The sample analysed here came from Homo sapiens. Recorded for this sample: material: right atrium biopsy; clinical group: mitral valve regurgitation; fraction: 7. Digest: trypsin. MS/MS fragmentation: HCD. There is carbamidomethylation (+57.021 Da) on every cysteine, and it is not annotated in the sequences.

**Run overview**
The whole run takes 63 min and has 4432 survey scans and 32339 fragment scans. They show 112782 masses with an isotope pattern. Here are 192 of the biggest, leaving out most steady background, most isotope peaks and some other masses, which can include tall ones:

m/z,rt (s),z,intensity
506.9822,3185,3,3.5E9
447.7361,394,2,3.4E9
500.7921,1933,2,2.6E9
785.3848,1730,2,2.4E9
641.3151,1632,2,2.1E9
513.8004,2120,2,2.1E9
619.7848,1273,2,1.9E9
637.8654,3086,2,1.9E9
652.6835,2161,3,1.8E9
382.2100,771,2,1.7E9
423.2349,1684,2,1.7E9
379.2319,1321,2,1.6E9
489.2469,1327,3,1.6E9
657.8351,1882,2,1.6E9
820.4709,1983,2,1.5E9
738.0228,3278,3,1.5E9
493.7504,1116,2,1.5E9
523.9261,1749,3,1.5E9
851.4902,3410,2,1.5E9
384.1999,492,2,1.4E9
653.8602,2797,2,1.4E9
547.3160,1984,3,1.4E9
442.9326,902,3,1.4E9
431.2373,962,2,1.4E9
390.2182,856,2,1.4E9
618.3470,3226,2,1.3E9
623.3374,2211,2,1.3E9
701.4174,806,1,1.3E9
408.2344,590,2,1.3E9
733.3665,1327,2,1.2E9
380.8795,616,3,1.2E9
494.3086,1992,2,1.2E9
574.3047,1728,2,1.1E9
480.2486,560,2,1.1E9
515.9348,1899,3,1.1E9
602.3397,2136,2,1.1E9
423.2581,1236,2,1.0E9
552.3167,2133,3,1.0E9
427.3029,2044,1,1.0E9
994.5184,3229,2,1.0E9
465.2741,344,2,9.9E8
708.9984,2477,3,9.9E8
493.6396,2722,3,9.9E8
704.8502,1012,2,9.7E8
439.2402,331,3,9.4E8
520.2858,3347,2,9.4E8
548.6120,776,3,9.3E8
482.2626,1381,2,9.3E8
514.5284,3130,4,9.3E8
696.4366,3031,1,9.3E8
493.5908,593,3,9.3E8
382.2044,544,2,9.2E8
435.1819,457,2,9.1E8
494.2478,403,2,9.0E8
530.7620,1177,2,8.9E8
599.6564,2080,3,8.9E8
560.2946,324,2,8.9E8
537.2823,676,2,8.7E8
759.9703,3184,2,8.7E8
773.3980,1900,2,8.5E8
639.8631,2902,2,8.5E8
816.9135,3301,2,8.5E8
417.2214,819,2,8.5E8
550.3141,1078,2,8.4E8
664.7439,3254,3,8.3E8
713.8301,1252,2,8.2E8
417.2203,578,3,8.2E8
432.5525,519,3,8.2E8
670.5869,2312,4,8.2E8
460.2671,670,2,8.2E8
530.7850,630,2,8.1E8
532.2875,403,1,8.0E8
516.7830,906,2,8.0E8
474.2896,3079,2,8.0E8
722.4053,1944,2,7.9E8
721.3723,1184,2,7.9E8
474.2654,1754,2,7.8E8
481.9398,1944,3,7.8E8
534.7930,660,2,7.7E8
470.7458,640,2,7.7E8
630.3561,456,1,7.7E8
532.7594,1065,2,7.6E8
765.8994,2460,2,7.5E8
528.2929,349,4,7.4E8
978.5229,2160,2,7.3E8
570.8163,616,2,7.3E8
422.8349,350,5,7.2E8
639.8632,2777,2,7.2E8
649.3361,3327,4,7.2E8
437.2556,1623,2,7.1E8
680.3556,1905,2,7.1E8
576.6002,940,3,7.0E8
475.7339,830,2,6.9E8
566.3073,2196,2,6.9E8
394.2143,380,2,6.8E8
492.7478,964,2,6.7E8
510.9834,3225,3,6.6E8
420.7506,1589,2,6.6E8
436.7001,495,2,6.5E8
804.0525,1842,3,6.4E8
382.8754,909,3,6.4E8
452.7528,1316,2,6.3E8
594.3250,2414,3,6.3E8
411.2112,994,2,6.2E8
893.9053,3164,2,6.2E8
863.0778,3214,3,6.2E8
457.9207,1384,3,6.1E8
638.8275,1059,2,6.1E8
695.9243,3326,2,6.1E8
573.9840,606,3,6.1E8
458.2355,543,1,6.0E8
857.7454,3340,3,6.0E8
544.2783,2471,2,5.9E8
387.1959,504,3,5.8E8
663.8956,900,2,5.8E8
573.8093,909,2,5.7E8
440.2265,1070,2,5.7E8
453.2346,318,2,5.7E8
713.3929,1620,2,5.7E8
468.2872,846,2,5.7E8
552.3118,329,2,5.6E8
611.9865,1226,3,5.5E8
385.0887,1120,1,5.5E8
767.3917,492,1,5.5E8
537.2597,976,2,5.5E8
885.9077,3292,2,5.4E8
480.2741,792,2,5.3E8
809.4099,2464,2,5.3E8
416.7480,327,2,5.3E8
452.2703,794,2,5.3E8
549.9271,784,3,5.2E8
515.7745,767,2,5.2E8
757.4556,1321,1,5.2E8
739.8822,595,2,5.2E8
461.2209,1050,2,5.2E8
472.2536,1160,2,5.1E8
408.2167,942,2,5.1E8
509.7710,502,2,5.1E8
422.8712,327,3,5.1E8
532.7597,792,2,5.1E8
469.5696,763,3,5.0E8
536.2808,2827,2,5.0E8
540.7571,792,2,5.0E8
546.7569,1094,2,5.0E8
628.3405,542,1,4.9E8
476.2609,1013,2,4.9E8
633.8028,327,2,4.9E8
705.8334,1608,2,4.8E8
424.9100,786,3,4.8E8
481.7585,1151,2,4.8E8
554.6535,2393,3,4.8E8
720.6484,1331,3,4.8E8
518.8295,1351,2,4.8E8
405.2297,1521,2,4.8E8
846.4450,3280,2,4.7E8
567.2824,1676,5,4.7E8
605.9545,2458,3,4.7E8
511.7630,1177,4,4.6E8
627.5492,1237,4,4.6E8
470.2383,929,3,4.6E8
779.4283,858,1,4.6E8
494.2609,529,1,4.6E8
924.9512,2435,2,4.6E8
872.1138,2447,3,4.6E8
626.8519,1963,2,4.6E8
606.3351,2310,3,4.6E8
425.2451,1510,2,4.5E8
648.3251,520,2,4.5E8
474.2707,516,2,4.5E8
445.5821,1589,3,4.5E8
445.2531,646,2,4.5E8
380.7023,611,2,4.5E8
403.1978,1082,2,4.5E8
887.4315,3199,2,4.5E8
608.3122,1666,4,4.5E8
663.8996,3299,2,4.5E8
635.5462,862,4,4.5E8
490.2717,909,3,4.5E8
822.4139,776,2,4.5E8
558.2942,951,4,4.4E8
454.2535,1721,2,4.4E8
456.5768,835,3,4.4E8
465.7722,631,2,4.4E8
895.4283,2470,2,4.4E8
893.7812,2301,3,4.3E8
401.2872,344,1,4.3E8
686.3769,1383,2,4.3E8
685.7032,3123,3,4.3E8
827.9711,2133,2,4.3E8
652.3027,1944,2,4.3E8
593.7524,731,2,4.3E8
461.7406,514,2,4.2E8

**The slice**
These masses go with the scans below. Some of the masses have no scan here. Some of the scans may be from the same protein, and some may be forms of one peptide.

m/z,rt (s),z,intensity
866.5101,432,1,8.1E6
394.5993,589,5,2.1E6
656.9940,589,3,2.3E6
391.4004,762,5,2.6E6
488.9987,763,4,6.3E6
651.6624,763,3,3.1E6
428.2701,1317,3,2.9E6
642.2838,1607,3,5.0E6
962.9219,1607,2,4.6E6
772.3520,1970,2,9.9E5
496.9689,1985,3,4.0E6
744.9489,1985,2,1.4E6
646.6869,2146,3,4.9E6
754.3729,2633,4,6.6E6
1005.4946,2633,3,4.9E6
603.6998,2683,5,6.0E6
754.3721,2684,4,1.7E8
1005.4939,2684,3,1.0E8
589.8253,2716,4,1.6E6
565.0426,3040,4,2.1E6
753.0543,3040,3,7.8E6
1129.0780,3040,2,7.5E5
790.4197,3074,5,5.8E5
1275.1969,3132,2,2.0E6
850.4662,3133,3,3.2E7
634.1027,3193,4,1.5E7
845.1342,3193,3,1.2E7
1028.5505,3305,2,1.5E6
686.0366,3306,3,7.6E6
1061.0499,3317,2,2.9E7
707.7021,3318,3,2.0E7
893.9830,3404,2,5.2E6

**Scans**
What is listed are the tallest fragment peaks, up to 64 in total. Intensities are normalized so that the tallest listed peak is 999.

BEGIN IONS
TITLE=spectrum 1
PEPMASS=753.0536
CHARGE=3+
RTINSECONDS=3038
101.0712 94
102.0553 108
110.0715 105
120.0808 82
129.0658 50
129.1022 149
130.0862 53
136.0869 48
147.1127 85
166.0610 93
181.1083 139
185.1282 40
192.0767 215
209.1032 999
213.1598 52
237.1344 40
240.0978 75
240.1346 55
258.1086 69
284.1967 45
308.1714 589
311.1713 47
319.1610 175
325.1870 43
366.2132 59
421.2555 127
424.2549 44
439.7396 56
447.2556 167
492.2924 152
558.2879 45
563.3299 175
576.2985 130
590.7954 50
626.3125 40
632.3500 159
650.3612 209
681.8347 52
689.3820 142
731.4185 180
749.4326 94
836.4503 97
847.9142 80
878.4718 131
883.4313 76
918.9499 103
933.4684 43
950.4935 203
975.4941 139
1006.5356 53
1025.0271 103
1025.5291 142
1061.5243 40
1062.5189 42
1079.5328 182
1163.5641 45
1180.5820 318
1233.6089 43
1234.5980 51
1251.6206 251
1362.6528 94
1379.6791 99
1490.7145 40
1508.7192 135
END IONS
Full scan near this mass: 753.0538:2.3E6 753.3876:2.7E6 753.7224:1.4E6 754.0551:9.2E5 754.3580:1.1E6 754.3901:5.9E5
Annotation: 147.1127 y1 +K, 319.1610 y3 +GD, 447.2556 y4 +K, 576.2985 y5 +E, 689.3820 y6 +L, 836.4503 y7 +F, 950.4935 y8 +N, 1079.5328 y9 +E, 1180.5820 y10 +T, 590.7954 y10++, 1251.6206 y11 +A, 626.3125 y11++, 1379.6791 y12 +Q, 1508.7192 y13 +E, 847.9142 y15++ +SV, 883.4313 y16++ +A, 918.9499 y17++ +A, 975.4941 y18++ +L, 1025.0271 y19++ +V, 209.1032 b2 +AH, 308.1714 b3 +V, 421.2555 b4 +L, 492.2924 b5 +A, 563.3299 b6 +A, 650.3612 b7 +S, 749.4326 b8 +V, 878.4718 b9 +E, 439.7396 b9++, 1006.5356 b10 +Q, 129.1022 y1-H2O, 130.0862 y1-NH3, 558.2879 y5-H2O, 933.4684 y8-NH3, 1061.5243 y9-H2O, 1062.5189 y9-NH3, 1163.5641 y10-NH3, 1233.6089 y11-H2O, 1234.5980 y11-NH3, 1362.6528 y12-NH3, 681.8347 y12-NH3++, 1490.7145 y13-H2O, 632.3500 b7-H2O, 731.4185 b8-H2O, 366.2132 b8-H2O++, 181.1083 a2, 185.1282 int. LA, 213.1598 int. VL, 237.1344 int. HV, 240.0978 int. EQ-H2O, 258.1086 int. EQ, 284.1967 int. VLA, 101.0712 immonium Q, 102.0553 immonium E, 110.0715 immonium H, 120.0808 immonium F, 1025.5291 y19++ M+1
First choice: AHVLAASVEQATENFLEKGDK (confidence 99%)

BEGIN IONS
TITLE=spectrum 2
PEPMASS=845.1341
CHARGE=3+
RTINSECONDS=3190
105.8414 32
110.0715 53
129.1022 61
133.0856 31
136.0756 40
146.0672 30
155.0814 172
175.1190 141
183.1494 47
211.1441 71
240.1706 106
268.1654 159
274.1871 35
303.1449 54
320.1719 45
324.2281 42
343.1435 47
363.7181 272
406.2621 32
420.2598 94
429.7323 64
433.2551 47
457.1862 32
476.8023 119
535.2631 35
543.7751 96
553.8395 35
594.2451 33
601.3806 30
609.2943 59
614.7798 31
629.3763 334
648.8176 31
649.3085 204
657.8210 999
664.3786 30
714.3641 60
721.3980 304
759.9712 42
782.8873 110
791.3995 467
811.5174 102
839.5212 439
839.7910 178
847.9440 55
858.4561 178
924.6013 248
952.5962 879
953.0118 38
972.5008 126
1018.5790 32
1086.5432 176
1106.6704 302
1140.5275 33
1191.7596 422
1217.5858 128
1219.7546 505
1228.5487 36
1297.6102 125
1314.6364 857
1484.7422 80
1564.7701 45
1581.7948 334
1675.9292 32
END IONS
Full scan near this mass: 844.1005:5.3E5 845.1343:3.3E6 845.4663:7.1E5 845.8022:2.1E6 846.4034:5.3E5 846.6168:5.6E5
Annotation: 175.1190 y1 +R, 274.1871 y2 +V, 664.3786 y5 +NYI, 721.3980 y6 +G, 858.4561 y7 +H, 429.7323 y7++, 972.5008 y8 +N, 1086.5432 y9 +N, 543.7751 y9++, 1217.5858 y10 +M, 609.2943 y10++, 1314.6364 y11 +P, 657.8210 y11++, 714.3641 y12++ +L, 1484.7422 y13 +G, 1581.7948 y14 +P, 791.3995 y14++, 847.9440 y15++ +L, 953.0118 y17++ +PI, 320.1719 b2 +YR, 433.2551 b3 +I, 629.3763 b5 +PV, 363.7181 b6++ +P, 839.5212 b7 +I, 420.2598 b7++, 952.5962 b8 +L, 476.8023 b8++, 1106.6704 b10 +PG, 553.8395 b10++, 1219.7546 b11 +L, 1675.9292 b15, 535.2631 y9-NH3++, 1297.6102 y11-NH3, 649.3085 y11-NH3++, 1564.7701 y14-NH3, 782.8873 y14-NH3++, 303.1449 b2-NH3, 601.3806 b11-H2O++, 811.5174 a7, 924.6013 a8, 1191.7596 a11, 155.0814 int. PG, 183.1494 int. IP-CO, 211.1441 int. IP, 268.1654 int. LPG, 324.2281 int. PIL, 343.1435 int. PMN, 457.1862 int. PMNN, 594.2451 int. PMNNH, 110.0715 immonium H, 136.0756 immonium Y
First choice: YRIPVPILPGLPMNNHGNYIVR (confidence 99%)

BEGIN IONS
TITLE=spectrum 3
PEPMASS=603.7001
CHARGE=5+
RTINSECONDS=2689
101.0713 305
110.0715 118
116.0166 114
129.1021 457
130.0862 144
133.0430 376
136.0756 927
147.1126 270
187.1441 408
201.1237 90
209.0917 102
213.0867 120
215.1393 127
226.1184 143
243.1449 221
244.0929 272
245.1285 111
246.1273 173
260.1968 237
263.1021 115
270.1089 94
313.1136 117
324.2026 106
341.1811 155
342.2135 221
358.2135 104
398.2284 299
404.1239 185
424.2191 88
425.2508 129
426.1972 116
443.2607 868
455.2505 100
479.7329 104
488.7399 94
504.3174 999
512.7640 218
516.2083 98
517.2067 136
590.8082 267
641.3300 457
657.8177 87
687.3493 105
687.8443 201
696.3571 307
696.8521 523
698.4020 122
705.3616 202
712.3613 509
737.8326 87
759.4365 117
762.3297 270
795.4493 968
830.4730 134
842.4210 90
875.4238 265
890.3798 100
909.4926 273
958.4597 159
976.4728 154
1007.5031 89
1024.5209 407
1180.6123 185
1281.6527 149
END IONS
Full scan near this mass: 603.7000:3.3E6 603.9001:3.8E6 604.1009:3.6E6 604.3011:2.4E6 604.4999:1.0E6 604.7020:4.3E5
Annotation: 147.1126 y1 +K, 260.1968 y2 +I, 504.3174 y4 +PF, 698.4020 y6 +GH, 795.4493 y7 +P, 398.2284 y7++, 909.4926 y8 +N, 455.2505 y8++, 1024.5209 y9 +D, 512.7640 y9++, 1180.6123 y11 +GV, 590.8082 y11++, 1281.6527 y12 +T, 641.3300 y12++, 705.3616 y13++ +Q, 243.1449 b2 +NK, 342.2135 b3 +V, 443.2607 b4 +T, 712.3613 b7 +PN(deam)G, 875.4238 b8 +Y, 976.4728 b9 +T, 488.7399 b9++, 129.1021 y1-H2O, 130.0862 y1-NH3, 696.3571 y13-H2O++, 696.8521 y13-NH3++, 226.1184 b2-NH3, 324.2026 b3-H2O, 425.2508 b4-H2O, 958.4597 b9-H2O, 479.7329 b9-H2O++, 657.8177 b12-H2O++, 737.8326 b13-H2O++, 187.1441 int. TL-CO, 201.1237 int. VT, 213.0867 int. PN(deam), 215.1393 int. TL, 244.0929 int. DQ, 245.1285 int. PF, 270.1089 int. PN(deam)G, 358.2135 int. PFI, 404.1239 int. DQC, 426.1972 int. VDNP, 517.2067 int. LDQC, 101.0713 immonium Q, 110.0715 immonium H, 133.0430 immonium C(cam), 136.0756 immonium Y
First choice: NKVTPN(deam)GYTLDQCIQTGVDNPGHPFIK (confidence 95%)

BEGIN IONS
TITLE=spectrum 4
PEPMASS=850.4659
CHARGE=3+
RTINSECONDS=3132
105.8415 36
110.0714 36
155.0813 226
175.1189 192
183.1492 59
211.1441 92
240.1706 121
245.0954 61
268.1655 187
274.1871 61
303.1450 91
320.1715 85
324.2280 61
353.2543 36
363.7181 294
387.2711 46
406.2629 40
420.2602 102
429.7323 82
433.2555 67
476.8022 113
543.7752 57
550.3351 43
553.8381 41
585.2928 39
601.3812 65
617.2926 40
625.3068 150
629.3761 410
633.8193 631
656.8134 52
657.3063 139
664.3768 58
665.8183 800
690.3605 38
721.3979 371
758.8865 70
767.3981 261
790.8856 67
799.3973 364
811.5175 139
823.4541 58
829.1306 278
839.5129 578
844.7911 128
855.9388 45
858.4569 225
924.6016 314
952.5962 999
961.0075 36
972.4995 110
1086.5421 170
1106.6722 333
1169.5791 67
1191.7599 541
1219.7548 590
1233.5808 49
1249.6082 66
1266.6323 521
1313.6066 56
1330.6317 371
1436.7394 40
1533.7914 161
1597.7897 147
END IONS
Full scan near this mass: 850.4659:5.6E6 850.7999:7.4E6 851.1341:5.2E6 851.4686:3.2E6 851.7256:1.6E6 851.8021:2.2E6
Relative to scan 2, this peptide measures about 16.00 Da heavier. Recurring here: that scan's y2, y5, y6, y7, y7++, y8, y9 and y9++. Moved by the same mass, divided by the ion's charge: scan 2's y10 to 1233.5808, y10++ to 617.2926, y11 to 1330.6317, y11++ to 665.8183, y14 to 1597.7897.
Annotation: 175.1189 y1 +R, 274.1871 y2 +V, 387.2711 y3 +I, 550.3351 y4 +Y, 664.3768 y5 +N, 721.3979 y6 +G, 858.4569 y7 +H, 429.7323 y7++, 972.4995 y8 +N, 1086.5421 y9 +N, 543.7752 y9++, 1233.5808 y10 +M(ox), 617.2926 y10++, 1330.6317 y11 +P, 665.8183 y11++, 1597.7897 y14 +PGL, 799.3973 y14++, 855.9388 y15++ +L, 961.0075 y17++ +PI, 320.1715 b2 +YR, 433.2555 b3 +I, 629.3761 b5 +PV, 363.7181 b6++ +P, 839.5129 b7 +I, 420.2602 b7++, 952.5962 b8 +L, 476.8022 b8++, 1106.6722 b10 +PG, 553.8381 b10++, 1219.7548 b11 +L, 1169.5791 y10-CH4SO, 585.2928 y10-CH4SO++, 1266.6323 y11-CH4SO, 1313.6066 y11-NH3, 633.8193 y11-CH4SO++, 657.3063 y11-NH3++, 1436.7394 y13-CH4SO, 1533.7914 y14-CH4SO, 767.3981 y14-CH4SO++, 790.8856 y14-NH3++, 303.1450 b2-NH3, 601.3812 b11-H2O++, 811.5175 a7, 924.6016 a8, 1191.7599 a11, 829.1306 parent-CH4SO+++, 844.7911 parent-NH3+++, 155.0813 int. PG, 183.1492 int. IP-CO, 211.1441 int. IP, 245.0954 int. PM(ox), 268.1655 int. LPG, 324.2280 int. PIL, 110.0714 immonium H
First choice: YRIPVPILPGLPM(ox)NNHGNYIVR (confidence 99%)

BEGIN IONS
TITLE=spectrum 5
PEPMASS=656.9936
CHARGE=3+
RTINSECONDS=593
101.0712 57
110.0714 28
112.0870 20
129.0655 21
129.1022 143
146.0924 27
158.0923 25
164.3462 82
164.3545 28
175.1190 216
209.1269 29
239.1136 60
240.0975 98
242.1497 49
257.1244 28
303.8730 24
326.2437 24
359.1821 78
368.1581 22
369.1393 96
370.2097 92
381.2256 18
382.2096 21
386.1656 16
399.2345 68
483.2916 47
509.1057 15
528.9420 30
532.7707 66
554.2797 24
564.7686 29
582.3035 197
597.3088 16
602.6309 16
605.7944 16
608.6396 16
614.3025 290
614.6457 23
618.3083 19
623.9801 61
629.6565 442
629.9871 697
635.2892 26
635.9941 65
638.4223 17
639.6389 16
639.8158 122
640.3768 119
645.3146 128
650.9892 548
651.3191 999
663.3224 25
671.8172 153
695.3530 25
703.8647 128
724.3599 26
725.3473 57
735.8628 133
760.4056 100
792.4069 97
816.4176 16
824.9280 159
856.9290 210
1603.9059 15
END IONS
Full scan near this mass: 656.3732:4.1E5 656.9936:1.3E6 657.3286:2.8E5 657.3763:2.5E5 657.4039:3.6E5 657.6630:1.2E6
Annotation: 175.1190 y1 +R, 663.3224 y6, 564.7686 y10++, 614.3025 y11++ +V, 671.8172 y12++ +D, 735.8628 y13++ +K, 792.4069 y14++ +L, 856.9290 y15++ +E, 257.1244 b2 +QQ, 386.1656 b3 +E, 158.0923 y1-NH3, 532.7707 y10-CH4SO++, 582.3035 y11-CH4SO++, 605.7944 y11-NH3++, 639.8158 y12-CH4SO++, 703.8647 y13-CH4SO++, 760.4056 y14-CH4SO++, 824.9280 y15-CH4SO++, 239.1136 b2-H2O, 240.0975 b2-NH3, 368.1581 b3-H2O, 369.1393 b3-NH3, 724.3599 b6-H2O, 725.3473 b6-NH3, 645.3146 b11-NH3++, 101.0712 a1, 650.9892 parent-H2O+++, 651.3191 parent-NH3+++, 110.0714 immonium H, 112.0870 immonium R-NH3
First choice: QQELKDVGHRDQM(ox)AAAR (confidence 99%)

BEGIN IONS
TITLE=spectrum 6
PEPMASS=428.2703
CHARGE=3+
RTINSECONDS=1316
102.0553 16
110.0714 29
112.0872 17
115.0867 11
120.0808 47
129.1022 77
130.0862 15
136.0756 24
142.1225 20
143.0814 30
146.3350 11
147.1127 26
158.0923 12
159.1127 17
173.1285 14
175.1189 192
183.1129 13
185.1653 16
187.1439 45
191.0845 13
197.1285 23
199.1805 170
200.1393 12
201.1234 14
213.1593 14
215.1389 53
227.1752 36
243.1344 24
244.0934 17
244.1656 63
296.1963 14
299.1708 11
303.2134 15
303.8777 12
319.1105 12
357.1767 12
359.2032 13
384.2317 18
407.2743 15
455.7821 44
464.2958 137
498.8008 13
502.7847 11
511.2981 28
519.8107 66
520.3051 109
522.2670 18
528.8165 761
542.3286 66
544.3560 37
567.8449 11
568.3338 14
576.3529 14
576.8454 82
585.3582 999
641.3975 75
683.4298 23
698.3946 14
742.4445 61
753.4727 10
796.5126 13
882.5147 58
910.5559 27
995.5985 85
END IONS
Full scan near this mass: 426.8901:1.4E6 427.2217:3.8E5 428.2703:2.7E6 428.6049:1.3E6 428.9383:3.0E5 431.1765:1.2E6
Annotation: 175.1189 y1 +R, 303.2134 y2 +K, 544.3560 y4 +LQ, 407.2743 y6++ +LR, 464.2958 y7++ +N, 528.8165 y8++ +E, 585.3582 y9++ +L, 227.1752 b2 +IL, 158.0923 y1-NH3, 683.4298 y5-NH3, 796.5126 y6-NH3, 910.5559 y7-NH3, 455.7821 y7-NH3++, 519.8107 y8-H2O++, 520.3051 y8-NH3++, 576.3529 y9-H2O++, 576.8454 y9-NH3++, 199.1805 a2, 215.1389 int. LE-CO, 243.1344 int. LE, 244.0934 int. EN, 357.1767 int. LEN, 102.0553 immonium E, 112.0872 immonium R-NH3
First choice: ILENLRLQKR (confidence 99%)

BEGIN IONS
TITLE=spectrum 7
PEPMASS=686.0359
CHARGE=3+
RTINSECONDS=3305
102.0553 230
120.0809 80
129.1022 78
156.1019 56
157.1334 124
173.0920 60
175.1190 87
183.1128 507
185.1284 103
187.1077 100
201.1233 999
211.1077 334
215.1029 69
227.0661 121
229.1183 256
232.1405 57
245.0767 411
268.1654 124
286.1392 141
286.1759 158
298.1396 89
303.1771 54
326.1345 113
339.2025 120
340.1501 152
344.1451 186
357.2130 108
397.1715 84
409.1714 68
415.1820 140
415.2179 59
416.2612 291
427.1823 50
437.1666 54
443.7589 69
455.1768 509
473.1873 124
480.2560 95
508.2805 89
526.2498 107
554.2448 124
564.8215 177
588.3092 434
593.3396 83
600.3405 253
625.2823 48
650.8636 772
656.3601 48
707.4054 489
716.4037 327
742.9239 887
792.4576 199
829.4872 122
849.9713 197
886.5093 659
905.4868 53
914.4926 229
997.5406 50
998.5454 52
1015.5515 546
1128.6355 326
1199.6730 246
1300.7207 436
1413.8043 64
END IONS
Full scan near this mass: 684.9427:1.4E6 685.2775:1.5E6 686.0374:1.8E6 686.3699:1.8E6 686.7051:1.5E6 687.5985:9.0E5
Annotation: 175.1190 y1 +R, 232.1405 y2 +G, 303.1771 y3 +A, 416.2612 y4 +L, 588.3092 y6 +GD, 716.4037 y7 +K, 829.4872 y8 +L, 886.5093 y9 +G, 443.7589 y9++, 1015.5515 y10 +E, 508.2805 y10++, 1128.6355 y11 +L, 564.8215 y11++, 1199.6730 y12 +A, 600.3405 y12++, 1300.7207 y13 +T, 650.8636 y13++, 1413.8043 y14 +I, 707.4054 y14++, 742.9239 y15++ +A, 792.4576 y16++ +V, 849.9713 y17++ +N(deam), 914.4926 y18++ +E, 229.1183 b2 +EV, 473.1873 b4 +EN(deam), 997.5406 y10-H2O, 905.4868 y18-H2O++, 211.1077 b2-H2O, 340.1501 b3-H2O, 455.1768 b4-H2O, 554.2448 b5-H2O, 625.2823 b6-H2O, 102.0553 a1, 201.1233 a2, 157.1334 int. AI-CO, 173.0920 int. TA, 185.1284 int. AI, 187.1077 int. N(deam)V-CO, 215.1029 int. N(deam)V, 227.0661 int. EN(deam)-H2O, 245.0767 int. EN(deam), 268.1654 int. AIT-H2O, 286.1392 int. N(deam)VA, 286.1759 int. AIT, 326.1345 int. VEN(deam)-H2O, 344.1451 int. VEN(deam), 357.2130 int. AITA, 415.1820 int. EN(deam)VA, 415.2179 int. TALE, 998.5454 y10-H2O M+1
First choice: EVEN(deam)VAITALEGLKGDLAGR (confidence 99%)

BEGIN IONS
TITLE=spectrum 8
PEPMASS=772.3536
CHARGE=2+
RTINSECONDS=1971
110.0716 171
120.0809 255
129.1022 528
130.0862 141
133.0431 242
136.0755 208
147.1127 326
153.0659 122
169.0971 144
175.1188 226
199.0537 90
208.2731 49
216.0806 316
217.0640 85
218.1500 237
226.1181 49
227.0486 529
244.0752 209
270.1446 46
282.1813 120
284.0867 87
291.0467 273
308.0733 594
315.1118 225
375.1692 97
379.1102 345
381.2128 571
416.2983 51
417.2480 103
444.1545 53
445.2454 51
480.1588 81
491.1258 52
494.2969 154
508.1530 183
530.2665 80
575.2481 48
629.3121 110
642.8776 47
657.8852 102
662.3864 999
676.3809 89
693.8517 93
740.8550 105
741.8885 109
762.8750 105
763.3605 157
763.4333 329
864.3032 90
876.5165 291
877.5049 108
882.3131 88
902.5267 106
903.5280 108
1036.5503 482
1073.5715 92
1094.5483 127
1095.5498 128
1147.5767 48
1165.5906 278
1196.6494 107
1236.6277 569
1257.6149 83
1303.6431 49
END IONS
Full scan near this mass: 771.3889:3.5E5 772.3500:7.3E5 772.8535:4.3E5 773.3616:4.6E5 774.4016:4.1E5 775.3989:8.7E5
Annotation: 147.1127 y1 +K, 218.1500 y2 +A, 381.2128 y3 +Y, 494.2969 y4 +I, 662.3864 y6 +PA, 763.4333 y7 +T, 876.5165 y8 +L, 1036.5503 y9 +C, 1165.5906 y10 +E, 1236.6277 y11 +A, 308.0733 b2 +CM(ox), 379.1102 b3 +A, 508.1530 b4 +E, 882.3131 b7 +CLT, 129.1022 y1-H2O, 130.0862 y1-NH3, 1147.5767 y10-H2O, 244.0752 b2-CH4SO, 315.1118 b3-CH4SO, 444.1545 b4-CH4SO, 864.3032 b7-H2O, 133.0431 a1, 480.1588 a4, 169.0971 int. PA, 270.1446 int. TPA, 282.1813 int. PAI, 375.1692 int. CLT, 445.2454 int. PAIY, 136.0755 immonium Y
First choice: CM(ox)AECLTPAIYAK (confidence 99%)

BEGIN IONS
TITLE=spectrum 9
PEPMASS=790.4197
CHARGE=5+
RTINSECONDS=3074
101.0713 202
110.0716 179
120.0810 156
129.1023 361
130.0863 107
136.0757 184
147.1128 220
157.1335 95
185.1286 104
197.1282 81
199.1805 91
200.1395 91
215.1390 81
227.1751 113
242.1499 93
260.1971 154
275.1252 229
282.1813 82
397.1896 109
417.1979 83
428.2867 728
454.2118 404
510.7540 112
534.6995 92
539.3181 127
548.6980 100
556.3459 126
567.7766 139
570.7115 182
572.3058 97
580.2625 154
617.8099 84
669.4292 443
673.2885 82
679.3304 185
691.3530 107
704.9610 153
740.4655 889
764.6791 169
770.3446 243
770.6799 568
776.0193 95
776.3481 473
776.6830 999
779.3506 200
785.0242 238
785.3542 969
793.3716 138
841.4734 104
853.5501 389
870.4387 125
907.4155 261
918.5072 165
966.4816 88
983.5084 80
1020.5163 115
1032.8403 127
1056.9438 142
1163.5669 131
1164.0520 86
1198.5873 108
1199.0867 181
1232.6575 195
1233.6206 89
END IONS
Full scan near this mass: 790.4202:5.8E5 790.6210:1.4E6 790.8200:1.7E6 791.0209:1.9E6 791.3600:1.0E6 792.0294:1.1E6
Annotation: 147.1128 y1 +K, 260.1971 y2 +L, 428.2867 y4 +PA, 556.3459 y5 +Q, 669.4292 y6 +L, 740.4655 y7 +A, 853.5501 y8 +I, 275.1252 b2 +HH, 417.1979 b4 +AA, 580.2625 b5 +Y, 679.3304 b6 +V, 793.3716 b7 +N, 397.1896 b7++, 907.4155 b8 +N, 454.2118 b8++, 510.7540 b9++ +L, 567.7766 b10++ +N, 1233.6206 b11 +V, 1198.5873 b21++, 129.1023 y1-H2O, 130.0863 y1-NH3, 539.3181 y5-NH3, 776.3481 b7-NH3, 157.1335 int. AL-CO, 185.1286 int. AL, 200.1395 int. AK, 242.1499 int. QI, 282.1813 int. PAL, 101.0713 immonium Q, 110.0716 immonium H, 136.0757 immonium Y, 1199.0867 b21++ M+1
First choice: HHAAYVNNLNVTEEKYQEALAKGDVTAQIALQPALK (confidence 90%)

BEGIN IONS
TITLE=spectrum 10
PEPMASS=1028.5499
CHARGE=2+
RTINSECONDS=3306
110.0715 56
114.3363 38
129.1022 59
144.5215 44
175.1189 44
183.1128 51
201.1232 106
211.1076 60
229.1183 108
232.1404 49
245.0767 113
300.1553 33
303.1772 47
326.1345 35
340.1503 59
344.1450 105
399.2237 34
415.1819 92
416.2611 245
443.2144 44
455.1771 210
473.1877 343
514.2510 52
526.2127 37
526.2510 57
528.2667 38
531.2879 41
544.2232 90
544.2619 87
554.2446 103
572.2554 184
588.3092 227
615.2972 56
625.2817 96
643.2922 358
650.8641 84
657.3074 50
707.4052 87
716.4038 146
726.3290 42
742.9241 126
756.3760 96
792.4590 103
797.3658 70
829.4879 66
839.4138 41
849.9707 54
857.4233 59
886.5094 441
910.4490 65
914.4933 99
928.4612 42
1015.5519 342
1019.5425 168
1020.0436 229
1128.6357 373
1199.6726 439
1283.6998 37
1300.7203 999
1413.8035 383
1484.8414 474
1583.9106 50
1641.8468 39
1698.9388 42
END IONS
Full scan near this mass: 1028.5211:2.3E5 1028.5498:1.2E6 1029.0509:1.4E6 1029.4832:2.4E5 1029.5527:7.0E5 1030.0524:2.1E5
The same neutral mass as scan 7, in a different charge state and at about the same time. The peaks in common include that scan's y13, y13++, y14, y14++, y15++, y16++, y17++ and y18++.
Annotation: 175.1189 y1 +R, 232.1404 y2 +G, 303.1772 y3 +A, 416.2611 y4 +L, 531.2879 y5 +D, 588.3092 y6 +G, 716.4038 y7 +K, 829.4879 y8 +L, 886.5094 y9 +G, 1015.5519 y10 +E, 1128.6357 y11 +L, 1199.6726 y12 +A, 1300.7203 y13 +T, 650.8641 y13++, 1413.8035 y14 +I, 707.4052 y14++, 1484.8414 y15 +A, 742.9241 y15++, 1583.9106 y16 +V, 792.4590 y16++, 1698.9388 y17 +N(deam), 849.9707 y17++, 914.4933 y18++ +E, 229.1183 b2 +EV, 473.1877 b4 +EN(deam), 572.2554 b5 +V, 643.2922 b6 +A, 756.3760 b7 +I, 857.4233 b8 +T, 928.4612 b9 +A, 1283.6998 y13-NH3, 211.1076 b2-H2O, 340.1503 b3-H2O, 455.1771 b4-H2O, 554.2446 b5-H2O, 625.2817 b6-H2O, 839.4138 b8-H2O, 910.4490 b9-H2O, 201.1232 a2, 544.2619 a5, 615.2972 a6, 1019.5425 parent-H2O++, 1020.0436 parent-NH3++, 245.0767 int. EN(deam), 300.1553 int. LEG, 326.1345 int. VEN(deam)-H2O, 344.1450 int. VEN(deam), 399.2237 int. N(deam)VAI, 415.1819 int. EN(deam)VA, 443.2144 int. VEN(deam)V
First choice: EVEN(deam)VAITALEGLKGDLAGR (confidence 99%)

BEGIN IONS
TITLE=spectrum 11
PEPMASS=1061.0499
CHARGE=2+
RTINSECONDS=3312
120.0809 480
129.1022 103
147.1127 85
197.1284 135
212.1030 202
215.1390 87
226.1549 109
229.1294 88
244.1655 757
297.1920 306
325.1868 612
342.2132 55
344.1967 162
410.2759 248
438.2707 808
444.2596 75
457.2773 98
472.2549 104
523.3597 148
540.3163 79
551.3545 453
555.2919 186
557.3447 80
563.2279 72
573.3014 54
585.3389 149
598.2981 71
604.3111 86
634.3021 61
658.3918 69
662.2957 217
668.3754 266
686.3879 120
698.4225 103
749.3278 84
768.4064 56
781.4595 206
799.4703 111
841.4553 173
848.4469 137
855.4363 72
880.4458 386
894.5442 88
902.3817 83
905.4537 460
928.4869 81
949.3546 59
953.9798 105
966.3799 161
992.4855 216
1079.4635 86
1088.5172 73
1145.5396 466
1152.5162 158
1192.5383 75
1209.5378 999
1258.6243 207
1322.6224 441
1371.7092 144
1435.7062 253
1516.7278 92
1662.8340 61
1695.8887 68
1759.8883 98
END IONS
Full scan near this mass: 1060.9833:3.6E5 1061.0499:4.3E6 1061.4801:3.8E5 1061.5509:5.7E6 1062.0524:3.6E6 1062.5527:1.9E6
Annotation: 147.1127 y1 +K, 244.1655 y2 +P, 457.2773 y4 +NV, 604.3111 y5 +M(ox), 905.4537 y8 +PGF, 992.4855 y9 +S, 1152.5162 y10 +C, 1209.5378 y11 +G, 1322.6224 y12 +I, 1435.7062 y13 +L, 1662.8340 y16 +GGL, 1759.8883 y17 +P, 880.4458 y17++, 953.9798 y18++ +F, 215.1390 b2 +LT, 573.3014 b6, 686.3879 b7 +L, 799.4703 b8 +L, 129.1022 y1-H2O, 226.1549 y2-H2O, 540.3163 y5-CH4SO, 841.4553 y8-CH4SO, 928.4869 y9-CH4SO, 1088.5172 y10-CH4SO, 1145.5396 y11-CH4SO, 1258.6243 y12-CH4SO, 1371.7092 y13-CH4SO, 1695.8887 y17-CH4SO, 848.4469 y17-CH4SO++, 197.1284 b2-H2O, 344.1967 b3-H2O, 555.2919 b6-H2O, 668.3754 b7-H2O, 781.4595 b8-H2O, 894.5442 b9-H2O, 658.3918 a7, 212.1030 int. PGG, 325.1868 int. PGGL, 438.2707 int. PGGLL, 551.3545 int. PGGLLI, 563.2279 int. PGFM(ox)N, 662.2957 int. PGFM(ox)NV, 120.0809 immonium F
First choice: LTFPGGLLIGCSPGFM(ox)NVPK (confidence 99%)

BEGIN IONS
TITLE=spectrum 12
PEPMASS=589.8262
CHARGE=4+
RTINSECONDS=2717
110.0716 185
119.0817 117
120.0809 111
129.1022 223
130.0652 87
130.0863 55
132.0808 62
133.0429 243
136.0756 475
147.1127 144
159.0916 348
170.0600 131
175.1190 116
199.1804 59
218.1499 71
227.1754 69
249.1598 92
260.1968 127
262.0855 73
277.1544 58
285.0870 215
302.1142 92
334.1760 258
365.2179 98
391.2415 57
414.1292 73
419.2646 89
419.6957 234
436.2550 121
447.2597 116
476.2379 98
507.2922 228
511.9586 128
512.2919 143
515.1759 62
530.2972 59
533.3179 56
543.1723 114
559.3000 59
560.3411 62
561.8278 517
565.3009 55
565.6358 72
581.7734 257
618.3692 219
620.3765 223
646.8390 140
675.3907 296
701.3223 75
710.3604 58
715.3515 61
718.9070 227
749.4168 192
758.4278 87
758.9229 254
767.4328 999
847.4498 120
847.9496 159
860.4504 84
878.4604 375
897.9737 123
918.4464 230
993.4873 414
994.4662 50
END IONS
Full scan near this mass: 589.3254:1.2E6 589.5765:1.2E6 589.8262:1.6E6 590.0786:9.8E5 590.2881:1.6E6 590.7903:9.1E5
Annotation: 175.1190 y1 +R, 533.3179 y10++, 561.8278 y11++ +G, 618.3692 y12++ +L, 675.3907 y13++ +N, 718.9070 y14++ +S, 767.4328 y15++ +P, 511.9586 y15+++, 847.4498 y16++ +C, 565.3009 y16+++, 897.9737 y17++ +T, 334.1760 b3 +LGY, 447.2597 b4 +I, 560.3411 b5 +L, 758.4278 y15-H2O++, 758.9229 y15-NH3++, 419.2646 a4, 199.1804 int. IL-CO, 227.1754 int. IL, 249.1598 int. YI-CO, 262.0855 int. TC, 277.1544 int. YI, 110.0716 immonium H, 133.0429 immonium C(cam), 136.0756 immonium Y, 512.2919 y15+++ M+1, 565.6358 y16+++ M+1, 847.9496 y16++ M+1
First choice: LGYILTCPSNLGTGLRAGVHVR picked at isotope +2 (confidence 99%)

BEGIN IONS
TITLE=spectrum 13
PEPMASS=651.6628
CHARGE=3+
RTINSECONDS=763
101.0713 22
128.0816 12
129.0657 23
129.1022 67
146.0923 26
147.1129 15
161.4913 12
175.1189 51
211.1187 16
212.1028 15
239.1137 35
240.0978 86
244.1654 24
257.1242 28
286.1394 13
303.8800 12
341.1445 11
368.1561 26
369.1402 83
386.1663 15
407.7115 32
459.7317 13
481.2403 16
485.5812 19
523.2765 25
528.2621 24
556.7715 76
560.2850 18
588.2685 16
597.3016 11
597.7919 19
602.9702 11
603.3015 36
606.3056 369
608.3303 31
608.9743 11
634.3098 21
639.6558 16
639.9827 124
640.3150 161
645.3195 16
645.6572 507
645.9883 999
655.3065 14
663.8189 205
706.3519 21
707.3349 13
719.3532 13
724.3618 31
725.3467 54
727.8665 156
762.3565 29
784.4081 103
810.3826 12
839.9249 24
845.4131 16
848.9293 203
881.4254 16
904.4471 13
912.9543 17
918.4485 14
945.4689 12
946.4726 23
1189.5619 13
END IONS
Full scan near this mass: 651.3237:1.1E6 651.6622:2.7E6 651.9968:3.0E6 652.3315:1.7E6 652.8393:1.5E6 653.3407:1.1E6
Compared with scan 5, this peptide measures about 15.99 Da lighter. Recurring here: that scan's b2, b3 and y1. Moved by the same mass, divided by the ion's charge: scan 5's y10++ to 556.7715, y11++ to 606.3056, y12++ to 663.8189, y13++ to 727.8665, y14++ to 784.4081.
Annotation: 175.1189 y1 +R, 762.3565 y7, 918.4485 y8 +R, 459.7317 y8++, 528.2621 y9++ +H, 556.7715 y10++ +G, 606.3056 y11++ +V, 663.8189 y12++ +D, 727.8665 y13++ +K, 784.4081 y14++ +L, 523.2765 y14+++, 848.9293 y15++ +E, 912.9543 y16++ +Q, 608.9743 y16+++, 257.1242 b2 +QQ, 386.1663 b3 +E, 597.3016 y11-H2O++, 597.7919 y11-NH3++, 655.3065 y12-NH3++, 719.3532 y13-NH3++, 839.9249 y15-H2O++, 904.4471 y16-NH3++, 239.1137 b2-H2O, 240.0978 b2-NH3, 368.1561 b3-H2O, 369.1402 b3-NH3, 481.2403 b4-H2O, 724.3618 b6-H2O, 725.3467 b6-NH3, 645.3195 b11-NH3++, 810.3826 b14-NH3++, 845.4131 b15-H2O++, 101.0713 a1, 645.6572 parent-H2O+++, 645.9883 parent-NH3+++
First choice: QQELKDVGHRDQMAAAR (confidence 99%)

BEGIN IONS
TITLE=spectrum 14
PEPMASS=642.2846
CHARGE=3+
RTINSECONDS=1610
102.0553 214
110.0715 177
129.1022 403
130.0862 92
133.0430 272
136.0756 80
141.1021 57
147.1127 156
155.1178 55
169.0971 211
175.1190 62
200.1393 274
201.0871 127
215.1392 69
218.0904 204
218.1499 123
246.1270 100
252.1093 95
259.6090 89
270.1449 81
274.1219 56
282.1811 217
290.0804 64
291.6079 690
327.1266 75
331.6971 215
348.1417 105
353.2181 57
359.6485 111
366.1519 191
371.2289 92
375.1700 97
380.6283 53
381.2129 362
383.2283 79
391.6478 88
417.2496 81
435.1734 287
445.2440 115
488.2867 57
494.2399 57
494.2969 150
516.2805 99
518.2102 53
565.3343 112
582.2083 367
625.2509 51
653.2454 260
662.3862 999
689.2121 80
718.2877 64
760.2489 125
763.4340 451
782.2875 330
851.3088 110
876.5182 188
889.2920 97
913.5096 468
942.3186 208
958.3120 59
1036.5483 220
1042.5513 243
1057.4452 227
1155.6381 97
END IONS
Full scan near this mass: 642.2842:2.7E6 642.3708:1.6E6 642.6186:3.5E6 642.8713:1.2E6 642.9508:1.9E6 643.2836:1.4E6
Compared with scan 8, the neutral mass is about 381.14 Da heavier. The peaks in common include that scan's y1, y2, y3, y4, y6, y7, y8 and y9. Moved by the same mass: that scan's b2 to 689.2121 (b5 here), b3 to 760.2489 (b6 here), b4 to 889.2920 (b7 here).
Annotation: 147.1127 y1 +K, 218.1499 y2 +A, 381.2129 y3 +Y, 494.2969 y4 +I, 565.3343 y5 +A, 662.3862 y6 +P, 331.6971 y6++, 763.4340 y7 +T, 876.5182 y8 +L, 1036.5483 y9 +C, 252.1093 b2 +HN, 366.1519 b3 +N, 689.2121 b5 +CM(diox), 760.2489 b6 +A, 380.6283 b6++, 889.2920 b7 +E, 129.1022 y1-H2O, 130.0862 y1-NH3, 200.1393 y2-H2O, 348.1417 b3-H2O, 270.1449 int. TPA, 282.1811 int. PAI, 375.1700 int. CLT, 383.2283 int. LTPA, 445.2440 int. PAIY, 516.2805 int. PAIYA, 102.0553 immonium E, 110.0715 immonium H, 133.0430 immonium C(cam), 136.0756 immonium Y
First choice: HNNCM(diox)AECLTPAIYAK (confidence 90%)

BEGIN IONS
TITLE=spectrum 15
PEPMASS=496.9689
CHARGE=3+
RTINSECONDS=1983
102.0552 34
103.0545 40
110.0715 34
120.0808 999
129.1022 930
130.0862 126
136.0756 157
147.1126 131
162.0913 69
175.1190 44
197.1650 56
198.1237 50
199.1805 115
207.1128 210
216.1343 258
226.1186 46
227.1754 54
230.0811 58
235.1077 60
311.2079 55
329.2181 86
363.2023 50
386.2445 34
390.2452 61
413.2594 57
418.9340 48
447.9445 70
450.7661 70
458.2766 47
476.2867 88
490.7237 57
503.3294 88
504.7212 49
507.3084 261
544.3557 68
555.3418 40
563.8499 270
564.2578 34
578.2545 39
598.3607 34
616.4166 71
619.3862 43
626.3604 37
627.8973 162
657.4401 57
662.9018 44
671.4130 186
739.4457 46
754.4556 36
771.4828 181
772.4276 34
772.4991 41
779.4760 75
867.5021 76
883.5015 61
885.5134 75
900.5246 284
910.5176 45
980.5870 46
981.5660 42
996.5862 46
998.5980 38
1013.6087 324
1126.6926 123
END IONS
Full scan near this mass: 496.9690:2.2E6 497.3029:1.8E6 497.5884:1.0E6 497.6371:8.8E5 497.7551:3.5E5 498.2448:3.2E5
Annotation: 147.1126 y1 +K, 544.3557 y4 +RLQ, 657.4401 y5 +L, 771.4828 y6 +N, 386.2445 y6++, 900.5246 y7 +E, 450.7661 y7++, 1013.6087 y8 +L, 507.3084 y8++, 1126.6926 y9 +I, 563.8499 y9++, 627.8973 y10++ +K, 418.9340 y10+++, 671.4130 y11++ +S, 447.9445 y11+++, 235.1077 b2 +FS, 363.2023 b3 +K, 476.2867 b4 +I, 129.1022 y1-H2O, 130.0862 y1-NH3, 754.4556 y6-NH3, 883.5015 y7-NH3, 996.5862 y8-NH3, 555.3418 y9-NH3++, 619.3862 y10-NH3++, 458.2766 b4-H2O, 207.1128 a2, 198.1237 int. SK-H2O, 199.1805 int. IL-CO, 216.1343 int. SK, 227.1754 int. IL, 311.2079 int. SKI-H2O, 329.2181 int. SKI, 102.0552 immonium E, 120.0808 immonium F
First choice: FSKILENLRLQK (confidence 99%)

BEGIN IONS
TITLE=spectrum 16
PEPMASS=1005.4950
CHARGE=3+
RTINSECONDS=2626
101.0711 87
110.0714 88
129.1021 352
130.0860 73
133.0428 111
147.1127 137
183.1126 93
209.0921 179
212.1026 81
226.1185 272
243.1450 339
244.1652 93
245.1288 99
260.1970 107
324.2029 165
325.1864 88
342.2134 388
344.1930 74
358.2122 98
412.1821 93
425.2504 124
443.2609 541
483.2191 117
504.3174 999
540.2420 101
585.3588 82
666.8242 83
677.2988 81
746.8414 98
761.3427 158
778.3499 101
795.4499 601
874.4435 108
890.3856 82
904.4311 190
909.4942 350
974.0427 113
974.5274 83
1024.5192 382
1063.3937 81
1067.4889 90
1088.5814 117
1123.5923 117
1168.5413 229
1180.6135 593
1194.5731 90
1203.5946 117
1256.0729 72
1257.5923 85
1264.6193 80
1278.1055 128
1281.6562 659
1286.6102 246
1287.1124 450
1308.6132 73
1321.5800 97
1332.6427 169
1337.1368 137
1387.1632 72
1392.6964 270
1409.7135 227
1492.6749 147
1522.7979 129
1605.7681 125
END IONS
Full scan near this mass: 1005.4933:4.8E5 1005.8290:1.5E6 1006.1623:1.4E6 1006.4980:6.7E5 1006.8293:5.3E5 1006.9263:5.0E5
Same neutral mass as scan 3, at another charge. A modification may sit on another residue here, which would move the fragments between the two sites. Recurring here: scan 3's y1, y2, y4, y7, y8, y9, y11 and y12.
Annotation: 147.1127 y1 +K, 260.1970 y2 +I, 504.3174 y4 +PF, 795.4499 y7 +PGH, 909.4942 y8 +N, 1024.5192 y9 +D, 1123.5923 y10 +V, 1180.6135 y11 +G, 1281.6562 y12 +T, 1409.7135 y13 +Q, 1522.7979 y14 +I, 1286.6102 y23++, 1337.1368 y24++ +T, 243.1450 b2 +NK, 342.2134 b3 +V, 443.2609 b4 +T, 874.4435 b8, 1088.5814 b10 +TL, 1203.5946 b11 +D, 1332.6427 b12 +Q(deam), 666.8242 b12++, 1492.6749 b13 +C, 746.8414 b13++, 1605.7681 b14 +I, 1256.0729 b23++, 129.1021 y1-H2O, 130.0860 y1-NH3, 1264.6193 y12-NH3, 1392.6964 y13-NH3, 1278.1055 y23-NH3++, 226.1185 b2-NH3, 324.2029 b3-H2O, 325.1864 b3-NH3, 425.2504 b4-H2O, 212.1026 int. PN, 245.1288 int. PF, 358.2122 int. PFI, 101.0711 immonium Q, 110.0714 immonium H, 133.0428 immonium C(cam), 1287.1124 y23++ M+1
First choice: NKVTPNGYTLDQ(deam)CIQTGVDNPGHPFIK (confidence 90%); alternatively NKVTPN(deam)GYTLDQCIQTGVDNPGHPFIK (confidence 5%)
Localization is not certain.

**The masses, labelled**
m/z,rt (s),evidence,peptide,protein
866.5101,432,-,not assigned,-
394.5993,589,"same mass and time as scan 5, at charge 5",QQELKDVGHRDQM(ox)AAAR,CTNNA1
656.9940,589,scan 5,QQELKDVGHRDQM(ox)AAAR,CTNNA1
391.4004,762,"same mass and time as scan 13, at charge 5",QQELKDVGHRDQMAAAR,CTNNA1
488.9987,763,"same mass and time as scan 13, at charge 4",QQELKDVGHRDQMAAAR,CTNNA1
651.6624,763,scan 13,QQELKDVGHRDQMAAAR,CTNNA1
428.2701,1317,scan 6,ILENLRLQKR,CKMT2 (or a close relative)
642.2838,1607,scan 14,HNNCM(diox)AECLTPAIYAK,CKMT2
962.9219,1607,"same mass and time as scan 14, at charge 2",HNNCM(diox)AECLTPAIYAK,CKMT2
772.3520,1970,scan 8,CM(ox)AECLTPAIYAK,CKMT2
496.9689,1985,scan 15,FSKILENLRLQK,CKMT2
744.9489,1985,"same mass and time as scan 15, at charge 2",FSKILENLRLQK,CKMT2
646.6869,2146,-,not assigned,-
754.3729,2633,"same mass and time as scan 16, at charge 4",NKVTPNGYTLDQ(deam)CIQTGVDNPGHPFIK (site uncertain),CKMT2
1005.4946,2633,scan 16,NKVTPNGYTLDQ(deam)CIQTGVDNPGHPFIK (site uncertain),CKMT2
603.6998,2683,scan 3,NKVTPN(deam)GYTLDQCIQTGVDNPGHPFIK,CKMT2
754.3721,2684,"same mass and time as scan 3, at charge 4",NKVTPN(deam)GYTLDQCIQTGVDNPGHPFIK,CKMT2
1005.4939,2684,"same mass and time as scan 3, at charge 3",NKVTPN(deam)GYTLDQCIQTGVDNPGHPFIK,CKMT2
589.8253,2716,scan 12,LGYILTCPSNLGTGLRAGVHVR picked at isotope +2,CKMT2
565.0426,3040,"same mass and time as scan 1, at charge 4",AHVLAASVEQATENFLEKGDK,CTNNA1
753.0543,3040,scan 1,AHVLAASVEQATENFLEKGDK,CTNNA1
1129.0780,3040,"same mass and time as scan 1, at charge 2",AHVLAASVEQATENFLEKGDK,CTNNA1
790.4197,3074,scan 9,HHAAYVNNLNVTEEKYQEALAKGDVTAQIALQPALK,SOD2
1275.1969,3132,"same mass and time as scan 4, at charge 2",YRIPVPILPGLPM(ox)NNHGNYIVR,ETFDH
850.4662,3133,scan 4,YRIPVPILPGLPM(ox)NNHGNYIVR,ETFDH
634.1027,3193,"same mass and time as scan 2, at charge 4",YRIPVPILPGLPMNNHGNYIVR,ETFDH
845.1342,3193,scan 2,YRIPVPILPGLPMNNHGNYIVR,ETFDH
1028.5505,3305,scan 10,EVEN(deam)VAITALEGLKGDLAGR,CKMT2
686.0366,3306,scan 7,EVEN(deam)VAITALEGLKGDLAGR,CKMT2
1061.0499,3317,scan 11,LTFPGGLLIGCSPGFM(ox)NVPK,ETFDH
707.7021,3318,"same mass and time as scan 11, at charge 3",LTFPGGLLIGCSPGFM(ox)NVPK,ETFDH
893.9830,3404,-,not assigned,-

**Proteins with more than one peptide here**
- Scans 1, 5 and 13: 2 peptides of Catenin alpha-1 (CTNNA1, P35221). These scans cover residues 58-78 and 195-211 of its 906 residues.
- Scans 2, 4 and 11: 2 peptides of Electron transfer flavoprotein-ubiquinone oxidoreductase, mitochondrial (ETFDH, Q16134). These scans cover residues 154-175 and 377-396 of its 617 residues.
- Scans 3, 6, 7, 8, 10, 12, 14, 15 and 16: 7 peptides of Creatine kinase S-type, mitochondrial (CKMT2, P17540). These scans cover residues 60-75, 78-104, 187-206, 311-332 and 342-354 of its 419 residues. 1 of the peptides could also come from a close relative.